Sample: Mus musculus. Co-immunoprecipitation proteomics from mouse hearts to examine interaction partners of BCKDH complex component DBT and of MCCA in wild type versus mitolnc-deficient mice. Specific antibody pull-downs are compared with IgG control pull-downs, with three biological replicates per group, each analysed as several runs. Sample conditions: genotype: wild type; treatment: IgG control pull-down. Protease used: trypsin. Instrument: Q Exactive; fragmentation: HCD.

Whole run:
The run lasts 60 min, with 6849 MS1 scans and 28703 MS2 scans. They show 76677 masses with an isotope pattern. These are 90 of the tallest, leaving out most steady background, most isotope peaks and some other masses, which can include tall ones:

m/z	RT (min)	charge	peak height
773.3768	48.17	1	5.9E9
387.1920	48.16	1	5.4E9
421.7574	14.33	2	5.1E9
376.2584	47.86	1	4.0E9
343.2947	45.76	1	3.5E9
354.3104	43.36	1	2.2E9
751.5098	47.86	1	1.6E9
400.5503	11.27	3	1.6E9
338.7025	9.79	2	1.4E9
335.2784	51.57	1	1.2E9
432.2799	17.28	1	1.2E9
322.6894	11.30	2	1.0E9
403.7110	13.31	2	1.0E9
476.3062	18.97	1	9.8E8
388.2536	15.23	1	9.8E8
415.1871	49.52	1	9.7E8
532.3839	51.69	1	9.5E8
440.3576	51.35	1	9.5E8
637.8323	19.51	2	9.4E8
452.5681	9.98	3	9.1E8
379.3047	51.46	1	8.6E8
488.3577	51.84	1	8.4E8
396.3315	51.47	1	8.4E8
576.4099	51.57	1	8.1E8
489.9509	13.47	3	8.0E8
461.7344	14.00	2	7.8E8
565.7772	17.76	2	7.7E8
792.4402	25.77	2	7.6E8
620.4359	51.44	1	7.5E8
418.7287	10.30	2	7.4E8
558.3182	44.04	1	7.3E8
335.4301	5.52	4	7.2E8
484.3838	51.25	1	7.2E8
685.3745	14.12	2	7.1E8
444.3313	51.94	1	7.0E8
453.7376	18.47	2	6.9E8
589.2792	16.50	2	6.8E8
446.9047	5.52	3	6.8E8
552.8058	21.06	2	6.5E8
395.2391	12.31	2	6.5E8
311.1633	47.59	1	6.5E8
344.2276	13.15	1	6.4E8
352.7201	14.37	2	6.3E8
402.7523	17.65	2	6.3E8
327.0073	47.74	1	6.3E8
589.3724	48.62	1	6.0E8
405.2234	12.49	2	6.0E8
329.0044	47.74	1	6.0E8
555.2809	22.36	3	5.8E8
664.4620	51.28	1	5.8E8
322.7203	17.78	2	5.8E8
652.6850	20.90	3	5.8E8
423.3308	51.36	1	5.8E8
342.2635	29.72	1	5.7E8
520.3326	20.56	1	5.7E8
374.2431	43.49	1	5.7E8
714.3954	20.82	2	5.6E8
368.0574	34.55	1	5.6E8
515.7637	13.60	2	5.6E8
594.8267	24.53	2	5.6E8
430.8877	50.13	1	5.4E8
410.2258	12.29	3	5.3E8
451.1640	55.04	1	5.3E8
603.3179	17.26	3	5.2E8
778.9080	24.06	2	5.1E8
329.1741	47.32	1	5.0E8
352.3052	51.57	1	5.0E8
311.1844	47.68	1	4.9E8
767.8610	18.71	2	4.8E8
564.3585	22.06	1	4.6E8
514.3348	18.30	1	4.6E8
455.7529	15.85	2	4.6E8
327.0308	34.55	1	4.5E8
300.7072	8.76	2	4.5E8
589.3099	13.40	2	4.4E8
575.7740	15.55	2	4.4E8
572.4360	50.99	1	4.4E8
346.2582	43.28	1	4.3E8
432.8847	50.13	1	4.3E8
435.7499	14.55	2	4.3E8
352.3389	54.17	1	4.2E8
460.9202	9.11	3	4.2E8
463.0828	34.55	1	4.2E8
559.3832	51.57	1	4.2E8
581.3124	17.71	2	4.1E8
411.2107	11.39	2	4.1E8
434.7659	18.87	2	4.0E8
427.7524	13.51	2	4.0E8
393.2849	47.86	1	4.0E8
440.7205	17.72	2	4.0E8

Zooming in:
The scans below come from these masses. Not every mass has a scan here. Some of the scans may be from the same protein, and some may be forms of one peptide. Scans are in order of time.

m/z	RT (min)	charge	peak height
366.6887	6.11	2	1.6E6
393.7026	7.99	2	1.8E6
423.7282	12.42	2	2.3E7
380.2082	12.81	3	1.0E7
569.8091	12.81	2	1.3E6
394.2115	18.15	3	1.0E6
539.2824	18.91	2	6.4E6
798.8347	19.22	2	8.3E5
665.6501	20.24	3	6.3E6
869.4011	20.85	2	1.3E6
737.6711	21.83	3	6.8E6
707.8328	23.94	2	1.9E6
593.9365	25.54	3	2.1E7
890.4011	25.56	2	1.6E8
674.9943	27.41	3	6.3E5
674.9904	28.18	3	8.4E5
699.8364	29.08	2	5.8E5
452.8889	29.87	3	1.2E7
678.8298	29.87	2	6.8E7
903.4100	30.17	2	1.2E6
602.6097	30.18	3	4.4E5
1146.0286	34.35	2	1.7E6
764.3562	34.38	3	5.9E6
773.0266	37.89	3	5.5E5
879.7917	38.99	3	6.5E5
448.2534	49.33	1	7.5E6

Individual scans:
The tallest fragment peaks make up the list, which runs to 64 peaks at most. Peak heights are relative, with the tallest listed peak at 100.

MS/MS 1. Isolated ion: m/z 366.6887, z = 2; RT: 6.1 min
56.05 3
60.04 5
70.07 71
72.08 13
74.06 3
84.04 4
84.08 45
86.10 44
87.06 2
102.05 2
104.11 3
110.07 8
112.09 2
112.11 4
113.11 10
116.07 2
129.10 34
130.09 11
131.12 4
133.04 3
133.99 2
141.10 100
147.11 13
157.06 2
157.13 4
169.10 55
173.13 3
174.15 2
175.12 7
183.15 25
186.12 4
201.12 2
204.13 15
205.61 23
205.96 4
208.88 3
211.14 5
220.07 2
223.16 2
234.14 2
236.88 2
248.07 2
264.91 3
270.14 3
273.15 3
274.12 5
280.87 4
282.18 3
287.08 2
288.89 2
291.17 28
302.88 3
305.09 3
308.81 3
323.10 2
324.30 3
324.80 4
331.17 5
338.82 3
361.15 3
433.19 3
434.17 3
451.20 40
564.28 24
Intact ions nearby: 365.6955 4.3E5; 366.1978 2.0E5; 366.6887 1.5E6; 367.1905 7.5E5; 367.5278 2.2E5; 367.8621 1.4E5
Candidates:
- [+26.0157]-AAIC[+57.0215]SGK	0.85
From: Glyceraldehyde-3-phosphate dehydrogenase (Gapdh, P16858)
Ions assigned:
mz,ion
60.04,imm. S
70.07,a_1
84.08,imm. K-NH3
86.10,imm. L/I
129.10,y_1-H2O
130.09,y_1-NH3
133.04,imm. C(cam)
141.10,a_2
147.11,y_1
169.10,b_2
186.12,y_2-H2O
204.13,y_2
220.07,int(C[+57.0215]S-CO)
248.07,int(C[+57.0215]S)
273.15,y_3-H2O
274.12,int(IC[+57.0215])
282.18,b_3
287.08,int(C[+57.0215]SG-H2O)
291.17,y_3
305.09,int(C[+57.0215]SG)
361.15,int(IC[+57.0215]S)
433.19,y_4-H2O
434.17,y_4-NH3
451.20,y_4
564.28,y_5

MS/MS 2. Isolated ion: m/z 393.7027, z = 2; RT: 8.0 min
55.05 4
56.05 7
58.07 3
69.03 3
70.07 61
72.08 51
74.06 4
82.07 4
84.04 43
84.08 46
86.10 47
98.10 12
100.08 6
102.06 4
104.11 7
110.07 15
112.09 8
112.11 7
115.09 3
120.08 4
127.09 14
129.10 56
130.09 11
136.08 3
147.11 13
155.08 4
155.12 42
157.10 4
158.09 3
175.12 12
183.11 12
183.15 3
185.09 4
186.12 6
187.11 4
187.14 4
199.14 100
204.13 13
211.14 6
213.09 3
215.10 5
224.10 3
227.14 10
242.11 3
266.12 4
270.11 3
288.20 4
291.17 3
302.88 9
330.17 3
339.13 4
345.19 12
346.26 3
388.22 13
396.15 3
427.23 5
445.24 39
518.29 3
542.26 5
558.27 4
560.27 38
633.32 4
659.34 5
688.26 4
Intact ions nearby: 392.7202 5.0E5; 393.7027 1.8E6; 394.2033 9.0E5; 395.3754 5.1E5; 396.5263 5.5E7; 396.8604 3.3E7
Candidates:
- [+26.0157]-TVDGPSGK	0.85
From: Glyceraldehyde-3-phosphate dehydrogenase (Gapdh, P16858)
Ions assigned:
mz,ion
70.07,imm. P
72.08,imm. V
74.06,imm. T
84.08,imm. K-NH3
100.08,a_1
127.09,int(GP-CO)
129.10,y_1-H2O
130.09,y_1-NH3
147.11,y_1
155.08,int(GP)
157.10,int(PS-CO)
185.09,int(PS)
186.12,y_2-H2O
187.11,y_2-NH3
199.14,a_2
204.13,y_2
215.10,int(VD)
224.10,int(GPS-H2O)
227.14,b_2
242.11,int(GPS)
270.11,int(DGP)
291.17,y_3
330.17,y_7 2+
388.22,y_4
427.23,y_5-H2O
445.24,y_5
542.26,y_6-H2O
560.27,y_6
659.34,y_7

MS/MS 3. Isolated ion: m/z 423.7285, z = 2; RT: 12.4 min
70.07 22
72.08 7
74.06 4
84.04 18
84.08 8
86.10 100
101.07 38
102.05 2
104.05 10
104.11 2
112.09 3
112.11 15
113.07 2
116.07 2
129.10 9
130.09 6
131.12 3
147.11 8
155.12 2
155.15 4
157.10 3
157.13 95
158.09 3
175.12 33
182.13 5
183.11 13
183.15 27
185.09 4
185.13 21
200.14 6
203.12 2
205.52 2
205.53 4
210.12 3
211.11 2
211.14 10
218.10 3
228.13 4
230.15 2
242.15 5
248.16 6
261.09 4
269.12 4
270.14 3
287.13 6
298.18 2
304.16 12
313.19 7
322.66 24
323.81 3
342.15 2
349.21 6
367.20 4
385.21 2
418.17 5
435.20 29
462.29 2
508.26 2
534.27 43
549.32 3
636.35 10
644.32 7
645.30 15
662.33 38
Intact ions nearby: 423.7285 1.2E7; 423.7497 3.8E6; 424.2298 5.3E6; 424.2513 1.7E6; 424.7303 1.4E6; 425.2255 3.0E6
Candidates:
- ALQVMER	0.98
From: Small ribosomal subunit protein mS27 (Mrps27, Q8BK72)
Ions assigned:
mz,ion
72.08,imm. V
84.04,imm. E-H2O
86.10,imm. L/I
101.07,imm. Q
102.05,imm. E
104.05,imm. M
112.09,imm. R-NH3
157.13,a_2
158.09,y_1-NH3
175.12,y_1
185.13,b_2
200.14,int(QV-CO)
228.13,int(QV)
242.15,int(LQ)
261.09,int(ME)
287.13,y_2-NH3
304.16,y_2
313.19,b_3
322.66,y_5-H2O 2+
418.17,y_3-NH3
435.20,y_3
534.27,y_4
644.32,y_5-H2O
645.30,y_5-NH3
662.33,y_5

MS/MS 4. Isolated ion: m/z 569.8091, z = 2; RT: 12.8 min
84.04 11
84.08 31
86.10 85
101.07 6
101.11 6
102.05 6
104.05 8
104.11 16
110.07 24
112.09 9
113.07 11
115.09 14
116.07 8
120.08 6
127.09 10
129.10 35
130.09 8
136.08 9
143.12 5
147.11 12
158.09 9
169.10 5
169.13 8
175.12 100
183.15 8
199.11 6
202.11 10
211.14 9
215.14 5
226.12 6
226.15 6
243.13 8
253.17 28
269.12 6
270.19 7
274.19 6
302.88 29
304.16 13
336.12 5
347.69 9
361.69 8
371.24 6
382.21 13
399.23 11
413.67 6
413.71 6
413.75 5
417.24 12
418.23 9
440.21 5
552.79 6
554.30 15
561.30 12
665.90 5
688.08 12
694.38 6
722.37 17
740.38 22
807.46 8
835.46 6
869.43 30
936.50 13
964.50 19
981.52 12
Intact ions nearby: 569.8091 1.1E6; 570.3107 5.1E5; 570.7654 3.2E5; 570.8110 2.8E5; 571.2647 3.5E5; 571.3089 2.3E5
Candidates:
- LREWHLER	0.99
From: Small ribosomal subunit protein mS27 (Mrps27, Q8BK72)
Ions assigned:
mz,ion
84.04,imm. E-H2O
86.10,imm. L/I
102.05,imm. E
110.07,imm. H
112.09,imm. R-NH3
158.09,y_1-NH3
175.12,y_1
215.14,int(LE-CO)
243.13,int(LE)
253.17,b_2-NH3
270.19,b_2
304.16,y_2
361.69,b_5 2+
371.24,a_3
382.21,b_3-NH3
399.23,b_3
417.24,y_3
418.23,b_6 2+
554.30,y_4
561.30,precursor-NH3 2+
694.38,a_5
722.37,b_5
740.38,y_5
807.46,a_6
835.46,b_6
869.43,y_6
936.50,a_7
964.50,b_7

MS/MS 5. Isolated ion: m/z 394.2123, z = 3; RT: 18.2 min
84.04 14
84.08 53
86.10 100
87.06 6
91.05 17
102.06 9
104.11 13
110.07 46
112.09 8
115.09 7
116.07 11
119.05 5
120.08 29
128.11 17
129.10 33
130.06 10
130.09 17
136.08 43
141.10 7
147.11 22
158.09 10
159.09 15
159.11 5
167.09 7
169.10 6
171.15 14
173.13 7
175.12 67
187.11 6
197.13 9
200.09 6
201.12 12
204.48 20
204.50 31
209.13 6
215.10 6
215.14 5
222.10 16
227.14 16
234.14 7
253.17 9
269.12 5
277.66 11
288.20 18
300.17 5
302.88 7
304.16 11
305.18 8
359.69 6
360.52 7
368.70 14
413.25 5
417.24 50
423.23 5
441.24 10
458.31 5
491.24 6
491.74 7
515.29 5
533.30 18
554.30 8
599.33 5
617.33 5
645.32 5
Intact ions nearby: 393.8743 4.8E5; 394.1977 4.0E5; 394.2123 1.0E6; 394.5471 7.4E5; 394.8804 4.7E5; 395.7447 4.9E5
Candidates:
- [+42.0106]-LREWHLER	0.50
From: Small ribosomal subunit protein mS27 (Mrps27, Q8BK72), if the peptide is right
Ions assigned:
mz,ion
84.04,imm. E-H2O
86.10,imm. L/I
102.06,imm. E
110.07,imm. H
112.09,imm. R-NH3
128.11,a_1
158.09,y_1-NH3
159.09,imm. W
175.12,y_1
209.13,y_3 2+
277.66,y_4 2+
304.16,y_2
413.25,a_3
417.24,y_3
423.23,b_3-H2O
441.24,b_3
554.30,y_4

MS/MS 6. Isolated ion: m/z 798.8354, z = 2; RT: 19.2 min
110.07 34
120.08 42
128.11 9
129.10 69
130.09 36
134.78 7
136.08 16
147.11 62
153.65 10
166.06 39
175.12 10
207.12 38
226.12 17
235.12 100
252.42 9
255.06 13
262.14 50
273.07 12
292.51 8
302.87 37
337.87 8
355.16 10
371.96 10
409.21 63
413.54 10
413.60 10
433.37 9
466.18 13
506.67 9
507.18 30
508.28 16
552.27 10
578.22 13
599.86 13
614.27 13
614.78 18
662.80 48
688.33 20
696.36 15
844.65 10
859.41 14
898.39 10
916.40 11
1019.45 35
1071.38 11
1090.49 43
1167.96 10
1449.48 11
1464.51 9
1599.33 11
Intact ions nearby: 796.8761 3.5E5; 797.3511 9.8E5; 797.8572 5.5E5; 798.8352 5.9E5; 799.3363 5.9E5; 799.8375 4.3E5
Candidates:
- [+42.0106]-DDPHAC[+57.0215]YSTVFDK	0.70
From: Albumin (ALB, P02769, Bos taurus), a common contaminant, if the peptide is right
Ions assigned:
mz,ion
110.07,imm. H
120.08,imm. F
129.10,y_1-H2O
130.09,y_1-NH3
136.08,imm. Y
147.11,y_1
207.12,int(PH-CO)
235.12,int(PH)
255.06,b_2-H2O
262.14,y_2
273.07,b_2
409.21,y_3
466.18,int(PHAC[+57.0215])
507.18,b_4
508.28,y_4
578.22,b_5
614.27,y_10 2+
614.78,y_10 2+ isotope
662.80,y_11 2+
696.36,y_6
859.41,y_7
1019.45,y_8
1071.38,b_9-H2O
1090.49,y_9

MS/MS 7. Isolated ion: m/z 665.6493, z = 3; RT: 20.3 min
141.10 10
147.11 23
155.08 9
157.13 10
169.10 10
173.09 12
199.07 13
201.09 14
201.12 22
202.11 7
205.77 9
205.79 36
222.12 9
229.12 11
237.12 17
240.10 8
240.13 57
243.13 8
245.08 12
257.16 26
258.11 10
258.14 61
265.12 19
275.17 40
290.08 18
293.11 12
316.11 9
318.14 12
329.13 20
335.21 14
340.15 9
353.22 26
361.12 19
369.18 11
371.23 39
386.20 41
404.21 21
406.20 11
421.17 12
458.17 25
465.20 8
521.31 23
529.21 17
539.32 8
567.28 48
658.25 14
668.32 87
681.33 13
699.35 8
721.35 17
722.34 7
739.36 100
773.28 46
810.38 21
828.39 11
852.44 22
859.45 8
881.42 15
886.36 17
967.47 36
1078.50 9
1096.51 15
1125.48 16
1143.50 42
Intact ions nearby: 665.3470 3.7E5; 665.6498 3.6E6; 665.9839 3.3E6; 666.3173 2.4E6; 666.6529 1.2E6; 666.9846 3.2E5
Candidates:
- EKLPAC[+57.0215]EAEDLATYEQK	0.99
From: Small ribosomal subunit protein mS27 (Mrps27, Q8BK72)
Ions assigned:
mz,ion
141.10,int(PA-CO)
147.11,y_1
155.08,int(AT-H2O)
169.10,int(PA)
173.09,int(AT)
201.09,int(EA)
201.12,int(DL-CO)
229.12,int(DL)
237.12,int(TY-CO)
240.10,int(EQ-H2O)
240.13,b_2-H2O
245.08,int(ED)
257.16,y_2-H2O
258.11,int(EQ)
258.14,b_2
265.12,int(TY)
275.17,y_2
290.08,int(C[+57.0215]E)
293.11,int(YE)
316.11,int(AED)
329.13,int(PAC[+57.0215])
353.22,b_3-H2O
361.12,int(AC[+57.0215]E)
371.23,b_3
386.20,y_3-H2O
404.21,y_3
421.17,int(YEQ)
458.17,int(PAC[+57.0215]E)
465.20,int(ATYE)
521.31,b_5-H2O
529.21,int(PAC[+57.0215]EA)
539.32,b_5
567.28,y_4
658.25,int(PAC[+57.0215]EAE)
668.32,y_5
681.33,b_6-H2O
699.35,b_6
721.35,y_6-H2O
739.36,y_6
810.38,b_7-H2O
828.39,b_7
852.44,y_7
881.42,b_8-H2O
967.47,y_8
1078.50,y_9-H2O
1096.51,y_9
1125.48,b_10-H2O
1143.50,b_10

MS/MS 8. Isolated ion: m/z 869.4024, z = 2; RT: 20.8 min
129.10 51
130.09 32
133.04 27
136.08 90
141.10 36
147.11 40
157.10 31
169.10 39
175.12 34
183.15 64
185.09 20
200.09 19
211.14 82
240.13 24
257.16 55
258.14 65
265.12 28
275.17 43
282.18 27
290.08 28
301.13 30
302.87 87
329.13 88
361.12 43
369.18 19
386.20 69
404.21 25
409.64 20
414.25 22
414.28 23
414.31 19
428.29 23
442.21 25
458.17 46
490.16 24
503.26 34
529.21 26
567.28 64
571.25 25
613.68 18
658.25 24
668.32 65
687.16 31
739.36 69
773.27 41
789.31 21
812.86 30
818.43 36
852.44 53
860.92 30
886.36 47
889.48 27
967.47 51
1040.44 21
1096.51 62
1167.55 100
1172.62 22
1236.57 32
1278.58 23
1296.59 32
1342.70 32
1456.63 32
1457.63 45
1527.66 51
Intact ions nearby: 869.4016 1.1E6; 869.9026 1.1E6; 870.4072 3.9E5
Relative to scan 7, the neutral mass is about 257.14 Da lighter. The peaks in common include that scan's y_2, y_3, y_4, y_5, y_6, y_7, y_8 and y_9. Shifted by that mass: scan 7's b_5 to 282.18 (b_3 here), b_6 to 442.21 (b_4 here), b_7 to 571.25 (b_5 here), b_10 to 886.36 (b_8 here).
Candidates:
- LPAC[+57.0215]EAEDLATYEQK	0.99
From: Small ribosomal subunit protein mS27 (Mrps27, Q8BK72)
Ions assigned:
mz,ion
129.10,y_1-H2O
130.09,y_1-NH3
133.04,imm. C(cam)
136.08,imm. Y
141.10,int(PA-CO)
147.11,y_1
169.10,int(PA)
183.15,a_2
211.14,b_2
257.16,y_2-H2O
258.14,y_2-NH3
265.12,int(TY)
275.17,y_2
282.18,b_3
290.08,int(C[+57.0215]E)
329.13,int(PAC[+57.0215])
361.12,int(AC[+57.0215]E)
386.20,y_3-H2O
404.21,y_3
442.21,b_4
458.17,int(PAC[+57.0215]E)
490.16,int(C[+57.0215]EAE)
529.21,int(PAC[+57.0215]EA)
567.28,y_4
571.25,b_5
658.25,int(PAC[+57.0215]EAE)
668.32,y_5
739.36,y_6
812.86,y_14 2+
852.44,y_7
886.36,b_8
967.47,y_8
1096.51,y_9
1167.55,y_10
1278.58,y_11-H2O
1296.59,y_11
1456.63,y_12
1457.63,y_12 isotope
1527.66,y_13

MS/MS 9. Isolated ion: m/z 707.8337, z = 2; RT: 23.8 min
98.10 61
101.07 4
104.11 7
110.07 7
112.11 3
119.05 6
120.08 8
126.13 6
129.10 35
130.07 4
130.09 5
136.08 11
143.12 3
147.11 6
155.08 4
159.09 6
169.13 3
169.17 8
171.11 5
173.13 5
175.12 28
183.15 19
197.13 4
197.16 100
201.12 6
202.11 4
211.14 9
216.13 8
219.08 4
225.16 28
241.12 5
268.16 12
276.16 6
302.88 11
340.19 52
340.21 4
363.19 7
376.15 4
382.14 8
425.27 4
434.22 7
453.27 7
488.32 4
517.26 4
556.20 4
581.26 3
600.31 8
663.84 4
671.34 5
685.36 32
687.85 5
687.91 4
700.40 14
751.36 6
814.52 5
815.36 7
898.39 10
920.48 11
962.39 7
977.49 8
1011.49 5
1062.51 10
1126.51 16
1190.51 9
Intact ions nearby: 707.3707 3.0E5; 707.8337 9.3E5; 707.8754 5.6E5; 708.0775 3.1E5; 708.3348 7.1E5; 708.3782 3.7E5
Candidates:
- [+42.0106]-VVDLMAYM[+15.9949]ASKE	0.40
From: Glyceraldehyde-3-phosphate dehydrogenase (Gapdh, P16858), if the peptide is right
Ions assigned:
mz,ion
136.08,imm. Y
276.16,y_2
363.19,y_3
434.22,y_4
517.26,y_5-CH4SO
581.26,y_5
600.31,b_5
671.34,b_6
751.36,y_7-CH4SO
815.36,y_7

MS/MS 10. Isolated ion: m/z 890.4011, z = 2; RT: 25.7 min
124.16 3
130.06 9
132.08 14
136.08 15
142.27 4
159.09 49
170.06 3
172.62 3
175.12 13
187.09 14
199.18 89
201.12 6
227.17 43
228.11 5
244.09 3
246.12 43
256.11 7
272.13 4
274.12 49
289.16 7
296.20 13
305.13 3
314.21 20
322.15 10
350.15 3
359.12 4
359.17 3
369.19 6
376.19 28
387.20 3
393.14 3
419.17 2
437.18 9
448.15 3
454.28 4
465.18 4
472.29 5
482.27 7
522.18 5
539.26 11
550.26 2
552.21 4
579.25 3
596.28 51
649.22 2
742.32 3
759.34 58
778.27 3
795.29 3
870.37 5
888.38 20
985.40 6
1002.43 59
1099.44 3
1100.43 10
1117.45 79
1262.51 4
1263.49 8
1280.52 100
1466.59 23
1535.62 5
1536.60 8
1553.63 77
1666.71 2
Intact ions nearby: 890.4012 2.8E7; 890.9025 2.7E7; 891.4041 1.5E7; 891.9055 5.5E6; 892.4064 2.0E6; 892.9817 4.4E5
Candidates:
- LISWYDNEYGYSNR	0.99
From: Glyceraldehyde-3-phosphate dehydrogenase (Gapdh, P16858)
Ions assigned:
mz,ion
136.08,imm. Y
159.09,imm. W
175.12,y_1
199.18,a_2
201.12,int(IS)
227.17,b_2
244.09,int(NE)
246.12,int(SW-CO)
256.11,int(SW-H2O)
272.13,y_2-NH3
274.12,int(SW)
289.16,y_2
296.20,b_3-H2O
314.21,b_3
322.15,int(WY-CO)
350.15,int(WY)
359.12,int(DNE)
359.17,y_3-NH3
369.19,int(ISW-H2O)
376.19,y_3
387.20,int(ISW)
393.14,int(YDN)
419.17,int(SWY-H2O)
437.18,int(SWY)
465.18,int(WYD)
482.27,b_4-H2O
522.18,int(YDNE)
539.26,y_4
550.26,int(ISWY)
552.21,int(SWYD)
579.25,y_5-NH3
596.28,y_5
742.32,y_6-NH3
759.34,y_6
870.37,y_7-H2O
888.38,y_7
985.40,y_8-NH3
1002.43,y_8
1099.44,y_9-H2O
1100.43,y_9-NH3
1117.45,y_9
1262.51,y_10-H2O
1263.49,y_10-NH3
1280.52,y_10
1466.59,y_11
1535.62,y_12-H2O
1536.60,y_12-NH3
1553.63,y_12
1666.71,y_13

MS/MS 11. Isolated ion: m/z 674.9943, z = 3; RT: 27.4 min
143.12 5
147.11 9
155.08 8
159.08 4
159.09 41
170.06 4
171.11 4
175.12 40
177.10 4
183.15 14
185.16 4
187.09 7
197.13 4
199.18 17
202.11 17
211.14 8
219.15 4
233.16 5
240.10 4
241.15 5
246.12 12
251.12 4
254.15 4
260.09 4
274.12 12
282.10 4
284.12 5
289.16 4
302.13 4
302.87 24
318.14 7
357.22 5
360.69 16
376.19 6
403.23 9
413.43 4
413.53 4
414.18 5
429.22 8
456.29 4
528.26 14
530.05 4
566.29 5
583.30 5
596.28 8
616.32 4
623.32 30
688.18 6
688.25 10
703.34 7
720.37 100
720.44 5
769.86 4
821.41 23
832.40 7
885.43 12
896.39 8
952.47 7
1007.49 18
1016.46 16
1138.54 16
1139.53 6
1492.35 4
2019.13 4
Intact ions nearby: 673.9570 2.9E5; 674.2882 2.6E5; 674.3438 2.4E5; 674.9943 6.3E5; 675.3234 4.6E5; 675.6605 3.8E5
Candidates:
- AVYHGM[+15.9949]PLMWTPGYLDR	0.90
From: Small ribosomal subunit protein mS27 (Mrps27, Q8BK72)
Ions assigned:
mz,ion
143.12,a_2
155.08,int(PG)
159.09,imm. W
171.11,b_2
175.12,y_1
183.15,int(PL-CO)
211.14,int(PL)
318.14,int(PGY)
360.69,y_6 2+
403.23,y_3
528.26,b_5
566.29,y_4
623.32,y_5
703.34,y_6-NH3
720.37,y_6
821.41,y_7
885.43,b_8
952.47,b_9-CH4SO
1007.49,y_8
1016.46,b_9
1138.54,y_9

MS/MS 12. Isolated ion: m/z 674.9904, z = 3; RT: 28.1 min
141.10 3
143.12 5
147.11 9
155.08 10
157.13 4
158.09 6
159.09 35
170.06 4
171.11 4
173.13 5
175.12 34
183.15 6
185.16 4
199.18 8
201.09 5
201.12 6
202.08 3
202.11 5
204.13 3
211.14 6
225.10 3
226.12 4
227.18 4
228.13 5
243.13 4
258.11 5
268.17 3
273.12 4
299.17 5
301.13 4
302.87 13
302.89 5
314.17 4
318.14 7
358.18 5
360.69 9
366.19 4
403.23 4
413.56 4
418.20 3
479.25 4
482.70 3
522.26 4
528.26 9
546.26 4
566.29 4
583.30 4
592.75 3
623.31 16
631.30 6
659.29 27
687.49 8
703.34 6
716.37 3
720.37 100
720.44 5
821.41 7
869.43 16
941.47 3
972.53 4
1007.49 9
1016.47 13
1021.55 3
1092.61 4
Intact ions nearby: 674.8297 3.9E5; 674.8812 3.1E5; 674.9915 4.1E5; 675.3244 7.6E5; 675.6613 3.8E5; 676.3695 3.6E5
The same precursor as scan 11. A modification may sit on another residue here, which would move the fragments between the two sites. Shared peaks include scan 11's y_1, y_3, y_4, y_5, y_6, y_6 2+, y_7 and y_8.
Candidates:
- AVYHGMPLM[+15.9949]WTPGYLDR	0.99
From: Small ribosomal subunit protein mS27 (Mrps27, Q8BK72)
Ions assigned:
mz,ion
143.12,a_2
155.08,int(PG)
158.09,y_1-NH3
159.09,imm. W
171.11,b_2
175.12,y_1
183.15,int(PL-CO)
211.14,int(PL)
273.12,y_2-NH3
301.13,int(YH)
318.14,int(PGY)
358.18,int(PLM[+15.9949])
360.69,y_6 2+
403.23,y_3
528.26,b_5
546.26,int(PGYLD)
566.29,y_4
623.31,y_5
631.30,a_6
659.29,b_6
703.34,y_6-NH3
720.37,y_6
821.41,y_7
869.43,b_8
1007.49,y_8
1016.47,b_9

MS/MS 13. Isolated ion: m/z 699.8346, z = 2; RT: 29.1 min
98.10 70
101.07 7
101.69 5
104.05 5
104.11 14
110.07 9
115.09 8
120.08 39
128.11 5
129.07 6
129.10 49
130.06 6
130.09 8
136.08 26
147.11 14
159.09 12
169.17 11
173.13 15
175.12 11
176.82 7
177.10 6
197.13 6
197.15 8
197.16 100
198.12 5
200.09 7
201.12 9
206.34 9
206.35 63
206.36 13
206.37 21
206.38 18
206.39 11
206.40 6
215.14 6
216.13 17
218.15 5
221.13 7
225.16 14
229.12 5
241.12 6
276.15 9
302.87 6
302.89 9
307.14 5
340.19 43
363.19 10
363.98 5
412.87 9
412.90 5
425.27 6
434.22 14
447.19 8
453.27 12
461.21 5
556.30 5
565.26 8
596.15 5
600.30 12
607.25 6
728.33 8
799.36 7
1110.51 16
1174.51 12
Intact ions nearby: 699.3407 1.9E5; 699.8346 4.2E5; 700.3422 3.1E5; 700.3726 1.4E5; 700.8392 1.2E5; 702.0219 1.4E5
Candidates:
- [+26.0157]-VVDLM[+15.9949]AYMASKE	0.90
From: Glyceraldehyde-3-phosphate dehydrogenase (Gapdh, P16858)
Ions assigned:
mz,ion
98.10,a_1
104.05,imm. M
136.08,imm. Y
197.16,a_2
225.16,b_2
276.15,y_2
340.19,b_3
363.19,y_3
425.27,a_4
434.22,y_4
447.19,int(DLM[+15.9949]A)
453.27,b_4
565.26,y_5
600.30,b_5
728.33,y_6
799.36,y_7
1110.51,y_10-CH4SO
1174.51,y_10

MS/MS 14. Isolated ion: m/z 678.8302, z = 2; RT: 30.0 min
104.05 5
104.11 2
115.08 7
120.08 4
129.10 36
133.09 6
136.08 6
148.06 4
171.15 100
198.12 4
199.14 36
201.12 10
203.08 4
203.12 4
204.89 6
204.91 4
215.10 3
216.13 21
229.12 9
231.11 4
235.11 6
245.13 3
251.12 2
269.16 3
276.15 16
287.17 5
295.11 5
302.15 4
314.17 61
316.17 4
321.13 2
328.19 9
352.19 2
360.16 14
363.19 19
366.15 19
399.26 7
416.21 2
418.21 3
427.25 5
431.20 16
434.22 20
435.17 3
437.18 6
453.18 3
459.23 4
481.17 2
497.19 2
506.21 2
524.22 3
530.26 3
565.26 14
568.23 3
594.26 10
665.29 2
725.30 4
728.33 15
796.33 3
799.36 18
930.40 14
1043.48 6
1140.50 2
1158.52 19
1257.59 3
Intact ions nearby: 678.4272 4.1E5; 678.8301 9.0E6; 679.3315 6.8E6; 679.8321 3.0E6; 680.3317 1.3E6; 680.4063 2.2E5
Compared with scan 13, this peptide measures about 42.01 Da lighter. Shared peaks include that scan's y_2, y_3, y_4, y_5, y_6 and y_7.
Candidates:
- VVDLMAYMASKE	0.99
From: Glyceraldehyde-3-phosphate dehydrogenase (Gapdh, P16858)
Ions assigned:
mz,ion
104.05,imm. M
136.08,imm. Y
148.06,y_1
171.15,a_2
198.12,int(SK-H2O)
199.14,b_2
201.12,int(DL-CO)
203.08,int(MA)
215.10,int(VD)
216.13,int(SK)
229.12,int(DL)
235.11,int(AY)
245.13,int(LM)
269.16,int(ASK-H2O)
276.15,y_2
287.17,int(ASK)
295.11,int(YM)
314.17,b_3
316.17,int(LMA)
328.19,int(VDL)
360.16,int(DLM)
363.19,y_3
366.15,int(MAY)
399.26,a_4
416.21,y_4-H2O
418.21,int(MASK)
427.25,b_4
431.20,int(DLMA)
434.22,y_4
437.18,int(AYMA)
453.18,int(YMAS)
459.23,int(VDLM)
497.19,int(MAYM)
565.26,y_5
728.33,y_6
799.36,y_7
930.40,y_8
1043.48,y_9
1140.50,y_10-H2O
1158.52,y_10
1257.59,y_11

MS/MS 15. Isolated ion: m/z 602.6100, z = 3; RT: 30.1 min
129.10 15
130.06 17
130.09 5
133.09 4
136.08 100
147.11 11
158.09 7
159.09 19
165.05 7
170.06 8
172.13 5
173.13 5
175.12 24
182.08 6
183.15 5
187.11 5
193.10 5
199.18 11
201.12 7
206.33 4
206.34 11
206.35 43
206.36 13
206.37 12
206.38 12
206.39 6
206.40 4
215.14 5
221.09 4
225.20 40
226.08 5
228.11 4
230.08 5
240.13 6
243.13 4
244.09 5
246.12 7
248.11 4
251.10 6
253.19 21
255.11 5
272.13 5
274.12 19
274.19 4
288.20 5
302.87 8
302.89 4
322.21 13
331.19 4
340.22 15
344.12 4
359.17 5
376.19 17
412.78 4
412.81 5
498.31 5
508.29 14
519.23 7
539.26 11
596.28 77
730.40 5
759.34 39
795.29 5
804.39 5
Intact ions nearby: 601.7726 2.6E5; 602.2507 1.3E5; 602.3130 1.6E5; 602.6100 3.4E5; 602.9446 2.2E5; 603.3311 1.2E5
Compared with scan 10, the neutral mass is about 26.02 Da heavier. Shared peaks include that scan's y_1, y_3, y_4, y_5 and y_6. Moved by the same mass: scan 10's b_2 to 253.19, b_3 to 340.22.
Candidates:
- [+26.0157]-LISWYDNEYGYSNR	0.85
From: Glyceraldehyde-3-phosphate dehydrogenase (Gapdh, P16858)
Ions assigned:
mz,ion
136.08,imm. Y
158.09,y_1-NH3
159.09,imm. W
173.13,int(IS-CO)
175.12,y_1
193.10,int(YG-CO)
201.12,int(IS)
221.09,int(YG)
225.20,a_2
226.08,int(NE-H2O)
230.08,int(DN)
244.09,int(NE)
246.12,int(SW-CO)
251.10,int(YS)
253.19,b_2
272.13,y_2-NH3
274.12,int(SW)
322.21,b_3-H2O
340.22,b_3
359.17,y_3-NH3
376.19,y_3
508.29,b_4-H2O
539.26,y_4
596.28,y_5
759.34,y_6
804.39,b_6

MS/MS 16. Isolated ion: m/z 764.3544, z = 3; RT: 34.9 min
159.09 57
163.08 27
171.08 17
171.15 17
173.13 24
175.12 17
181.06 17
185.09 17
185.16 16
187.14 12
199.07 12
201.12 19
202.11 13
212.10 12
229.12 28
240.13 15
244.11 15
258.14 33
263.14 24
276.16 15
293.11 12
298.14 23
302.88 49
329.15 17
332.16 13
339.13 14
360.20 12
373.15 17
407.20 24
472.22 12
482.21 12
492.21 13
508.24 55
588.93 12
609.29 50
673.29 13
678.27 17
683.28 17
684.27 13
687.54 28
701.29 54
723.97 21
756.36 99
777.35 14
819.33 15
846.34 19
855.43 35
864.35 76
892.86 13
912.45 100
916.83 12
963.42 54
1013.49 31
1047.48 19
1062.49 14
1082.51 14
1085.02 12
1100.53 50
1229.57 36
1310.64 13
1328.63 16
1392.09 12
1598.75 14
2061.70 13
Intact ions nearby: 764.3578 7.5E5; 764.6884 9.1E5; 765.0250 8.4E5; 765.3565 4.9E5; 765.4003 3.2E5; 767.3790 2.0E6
Candidates:
- WGEAGAEYVVESTGVFTTMEK	0.99
From: Glyceraldehyde-3-phosphate dehydrogenase (Gapdh, P16858)
Ions assigned:
mz,ion
159.09,imm. W
201.12,int(VE-CO)
229.12,int(VE)
244.11,b_2
258.14,y_2-H2O
263.14,int(YV)
276.16,y_2
293.11,int(EY)
329.15,int(EAGA)
373.15,b_3
407.20,y_3
508.24,y_4
609.29,y_5
673.29,a_7
683.28,b_7-H2O
701.29,b_7
756.36,y_6
846.34,b_8-H2O
855.43,y_7
864.35,b_8
912.45,y_8
963.42,b_9
1013.49,y_9
1062.49,b_10
1082.51,y_10-H2O
1100.53,y_10
1229.57,y_11
1310.64,y_12-H2O
1328.63,y_12

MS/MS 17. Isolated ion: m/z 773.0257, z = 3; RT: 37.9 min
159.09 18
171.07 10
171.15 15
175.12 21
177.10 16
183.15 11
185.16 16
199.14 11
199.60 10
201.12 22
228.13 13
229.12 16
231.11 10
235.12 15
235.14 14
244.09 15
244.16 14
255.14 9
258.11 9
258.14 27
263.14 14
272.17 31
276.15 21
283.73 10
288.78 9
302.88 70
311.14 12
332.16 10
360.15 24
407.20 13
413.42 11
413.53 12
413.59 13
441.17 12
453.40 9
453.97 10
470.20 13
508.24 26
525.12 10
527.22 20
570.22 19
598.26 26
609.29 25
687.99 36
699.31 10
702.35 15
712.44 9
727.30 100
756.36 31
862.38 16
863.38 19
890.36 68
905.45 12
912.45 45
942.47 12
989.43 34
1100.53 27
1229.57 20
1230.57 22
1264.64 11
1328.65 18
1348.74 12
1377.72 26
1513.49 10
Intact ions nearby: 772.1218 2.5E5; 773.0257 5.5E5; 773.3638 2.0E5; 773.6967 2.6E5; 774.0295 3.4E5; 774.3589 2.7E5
Compared with scan 16, the neutral mass is about 26.01 Da heavier. Recurring here: that scan's y_3, y_4, y_5, y_6, y_8, y_10, y_11 and y_12. Moved by the same mass: that scan's b_7 to 727.30, b_8 to 890.36, b_9 to 989.43.
Candidates:
- [+26.0157]-WGEAGAEYVVESTGVFTTMEK	0.90
From: Glyceraldehyde-3-phosphate dehydrogenase (Gapdh, P16858)
Ions assigned:
mz,ion
159.09,imm. W
171.15,int(VV-CO)
199.14,int(VV)
201.12,int(VE-CO)
229.12,int(VE)
235.14,int(YV-CO)
258.11,int(GEA)
258.14,y_2-H2O
263.14,int(YV)
276.15,y_2
407.20,y_3
470.20,b_4
508.24,y_4
527.22,b_5
598.26,b_6
609.29,y_5
699.31,a_7
727.30,b_7
756.36,y_6
890.36,b_8
912.45,y_8
989.43,b_9
1100.53,y_10
1229.57,y_11
1230.57,y_11 isotope
1328.65,y_12

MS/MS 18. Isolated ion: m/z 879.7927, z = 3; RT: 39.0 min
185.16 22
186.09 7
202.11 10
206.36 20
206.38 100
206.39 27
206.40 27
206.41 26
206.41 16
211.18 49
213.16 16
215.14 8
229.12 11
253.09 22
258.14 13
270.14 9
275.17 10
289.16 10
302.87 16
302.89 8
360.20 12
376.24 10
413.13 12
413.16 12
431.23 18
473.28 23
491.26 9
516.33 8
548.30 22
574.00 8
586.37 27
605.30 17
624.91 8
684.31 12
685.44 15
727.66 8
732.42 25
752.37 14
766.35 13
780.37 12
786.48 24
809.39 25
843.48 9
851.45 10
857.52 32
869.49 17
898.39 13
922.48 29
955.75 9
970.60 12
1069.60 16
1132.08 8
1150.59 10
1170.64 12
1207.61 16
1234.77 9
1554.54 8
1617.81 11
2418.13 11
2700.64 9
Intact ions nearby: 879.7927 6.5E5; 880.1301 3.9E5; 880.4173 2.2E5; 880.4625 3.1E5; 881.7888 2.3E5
Candidates:
- [+26.0157]-VIHDNFGIVEGLM[+15.9949]TTVHAITATQK	0.85
From: Glyceraldehyde-3-phosphate dehydrogenase (Gapdh, P16858)
Ions assigned:
mz,ion
211.18,a_2
258.14,y_2-NH3
275.17,y_2
376.24,b_3
491.26,b_4
548.30,y_5
605.30,b_5
732.42,y_7
752.37,b_6
809.39,b_7
869.49,y_8
922.48,b_8
1069.60,y_10
1150.59,b_10
1170.64,y_11
1207.61,b_11

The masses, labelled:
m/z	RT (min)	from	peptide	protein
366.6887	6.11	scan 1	[+26.0157]-AAIC[+57.0215]SGK	Gapdh
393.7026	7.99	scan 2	[+26.0157]-TVDGPSGK	Gapdh
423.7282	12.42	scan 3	ALQVMER	Mrps27
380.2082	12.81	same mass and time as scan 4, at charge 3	LREWHLER	Mrps27
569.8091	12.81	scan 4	LREWHLER	Mrps27
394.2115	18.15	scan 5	[+42.0106]-LREWHLER (only a guess)	Mrps27, if the peptide is right
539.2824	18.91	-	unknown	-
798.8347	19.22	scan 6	[+42.0106]-DDPHAC[+57.0215]YSTVFDK (uncertain)	ALB of Bos taurus, a contaminant, if the peptide is right
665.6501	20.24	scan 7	EKLPAC[+57.0215]EAEDLATYEQK	Mrps27
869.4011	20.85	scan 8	LPAC[+57.0215]EAEDLATYEQK	Mrps27
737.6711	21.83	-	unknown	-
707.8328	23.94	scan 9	[+42.0106]-VVDLMAYM[+15.9949]ASKE (only a guess)	Gapdh, if the peptide is right
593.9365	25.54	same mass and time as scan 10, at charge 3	LISWYDNEYGYSNR	Gapdh
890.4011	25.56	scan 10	LISWYDNEYGYSNR	Gapdh
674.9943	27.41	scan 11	AVYHGM[+15.9949]PLMWTPGYLDR	Mrps27
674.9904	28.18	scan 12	AVYHGMPLM[+15.9949]WTPGYLDR	Mrps27
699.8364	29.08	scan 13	[+26.0157]-VVDLM[+15.9949]AYMASKE	Gapdh
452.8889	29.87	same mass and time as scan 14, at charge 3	VVDLMAYMASKE	Gapdh
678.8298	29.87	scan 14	VVDLMAYMASKE	Gapdh
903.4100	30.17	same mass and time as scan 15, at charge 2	[+26.0157]-LISWYDNEYGYSNR	Gapdh
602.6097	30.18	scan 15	[+26.0157]-LISWYDNEYGYSNR	Gapdh
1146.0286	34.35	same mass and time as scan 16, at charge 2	WGEAGAEYVVESTGVFTTMEK	Gapdh
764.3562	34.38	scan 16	WGEAGAEYVVESTGVFTTMEK	Gapdh
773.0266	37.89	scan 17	[+26.0157]-WGEAGAEYVVESTGVFTTMEK	Gapdh
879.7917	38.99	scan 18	[+26.0157]-VIHDNFGIVEGLM[+15.9949]TTVHAITATQK	Gapdh
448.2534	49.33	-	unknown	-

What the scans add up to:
- Scans 1, 2, 10, 13, 14, 15, 16, 17 and 18: 6 peptides of Glyceraldehyde-3-phosphate dehydrogenase (Gapdh, P16858). These scans cover residues 19-25, 85-105, 161-192 and 308-333 of its 333 residues. Scan 9 may belong here too.
- Scans 3, 4, 7, 8, 11 and 12: 5 peptides of Small ribosomal subunit protein mS27 (Mrps27, Q8BK72). These scans cover residues 242-265 and 363-387 of its 415 residues. Scan 5 may belong here too.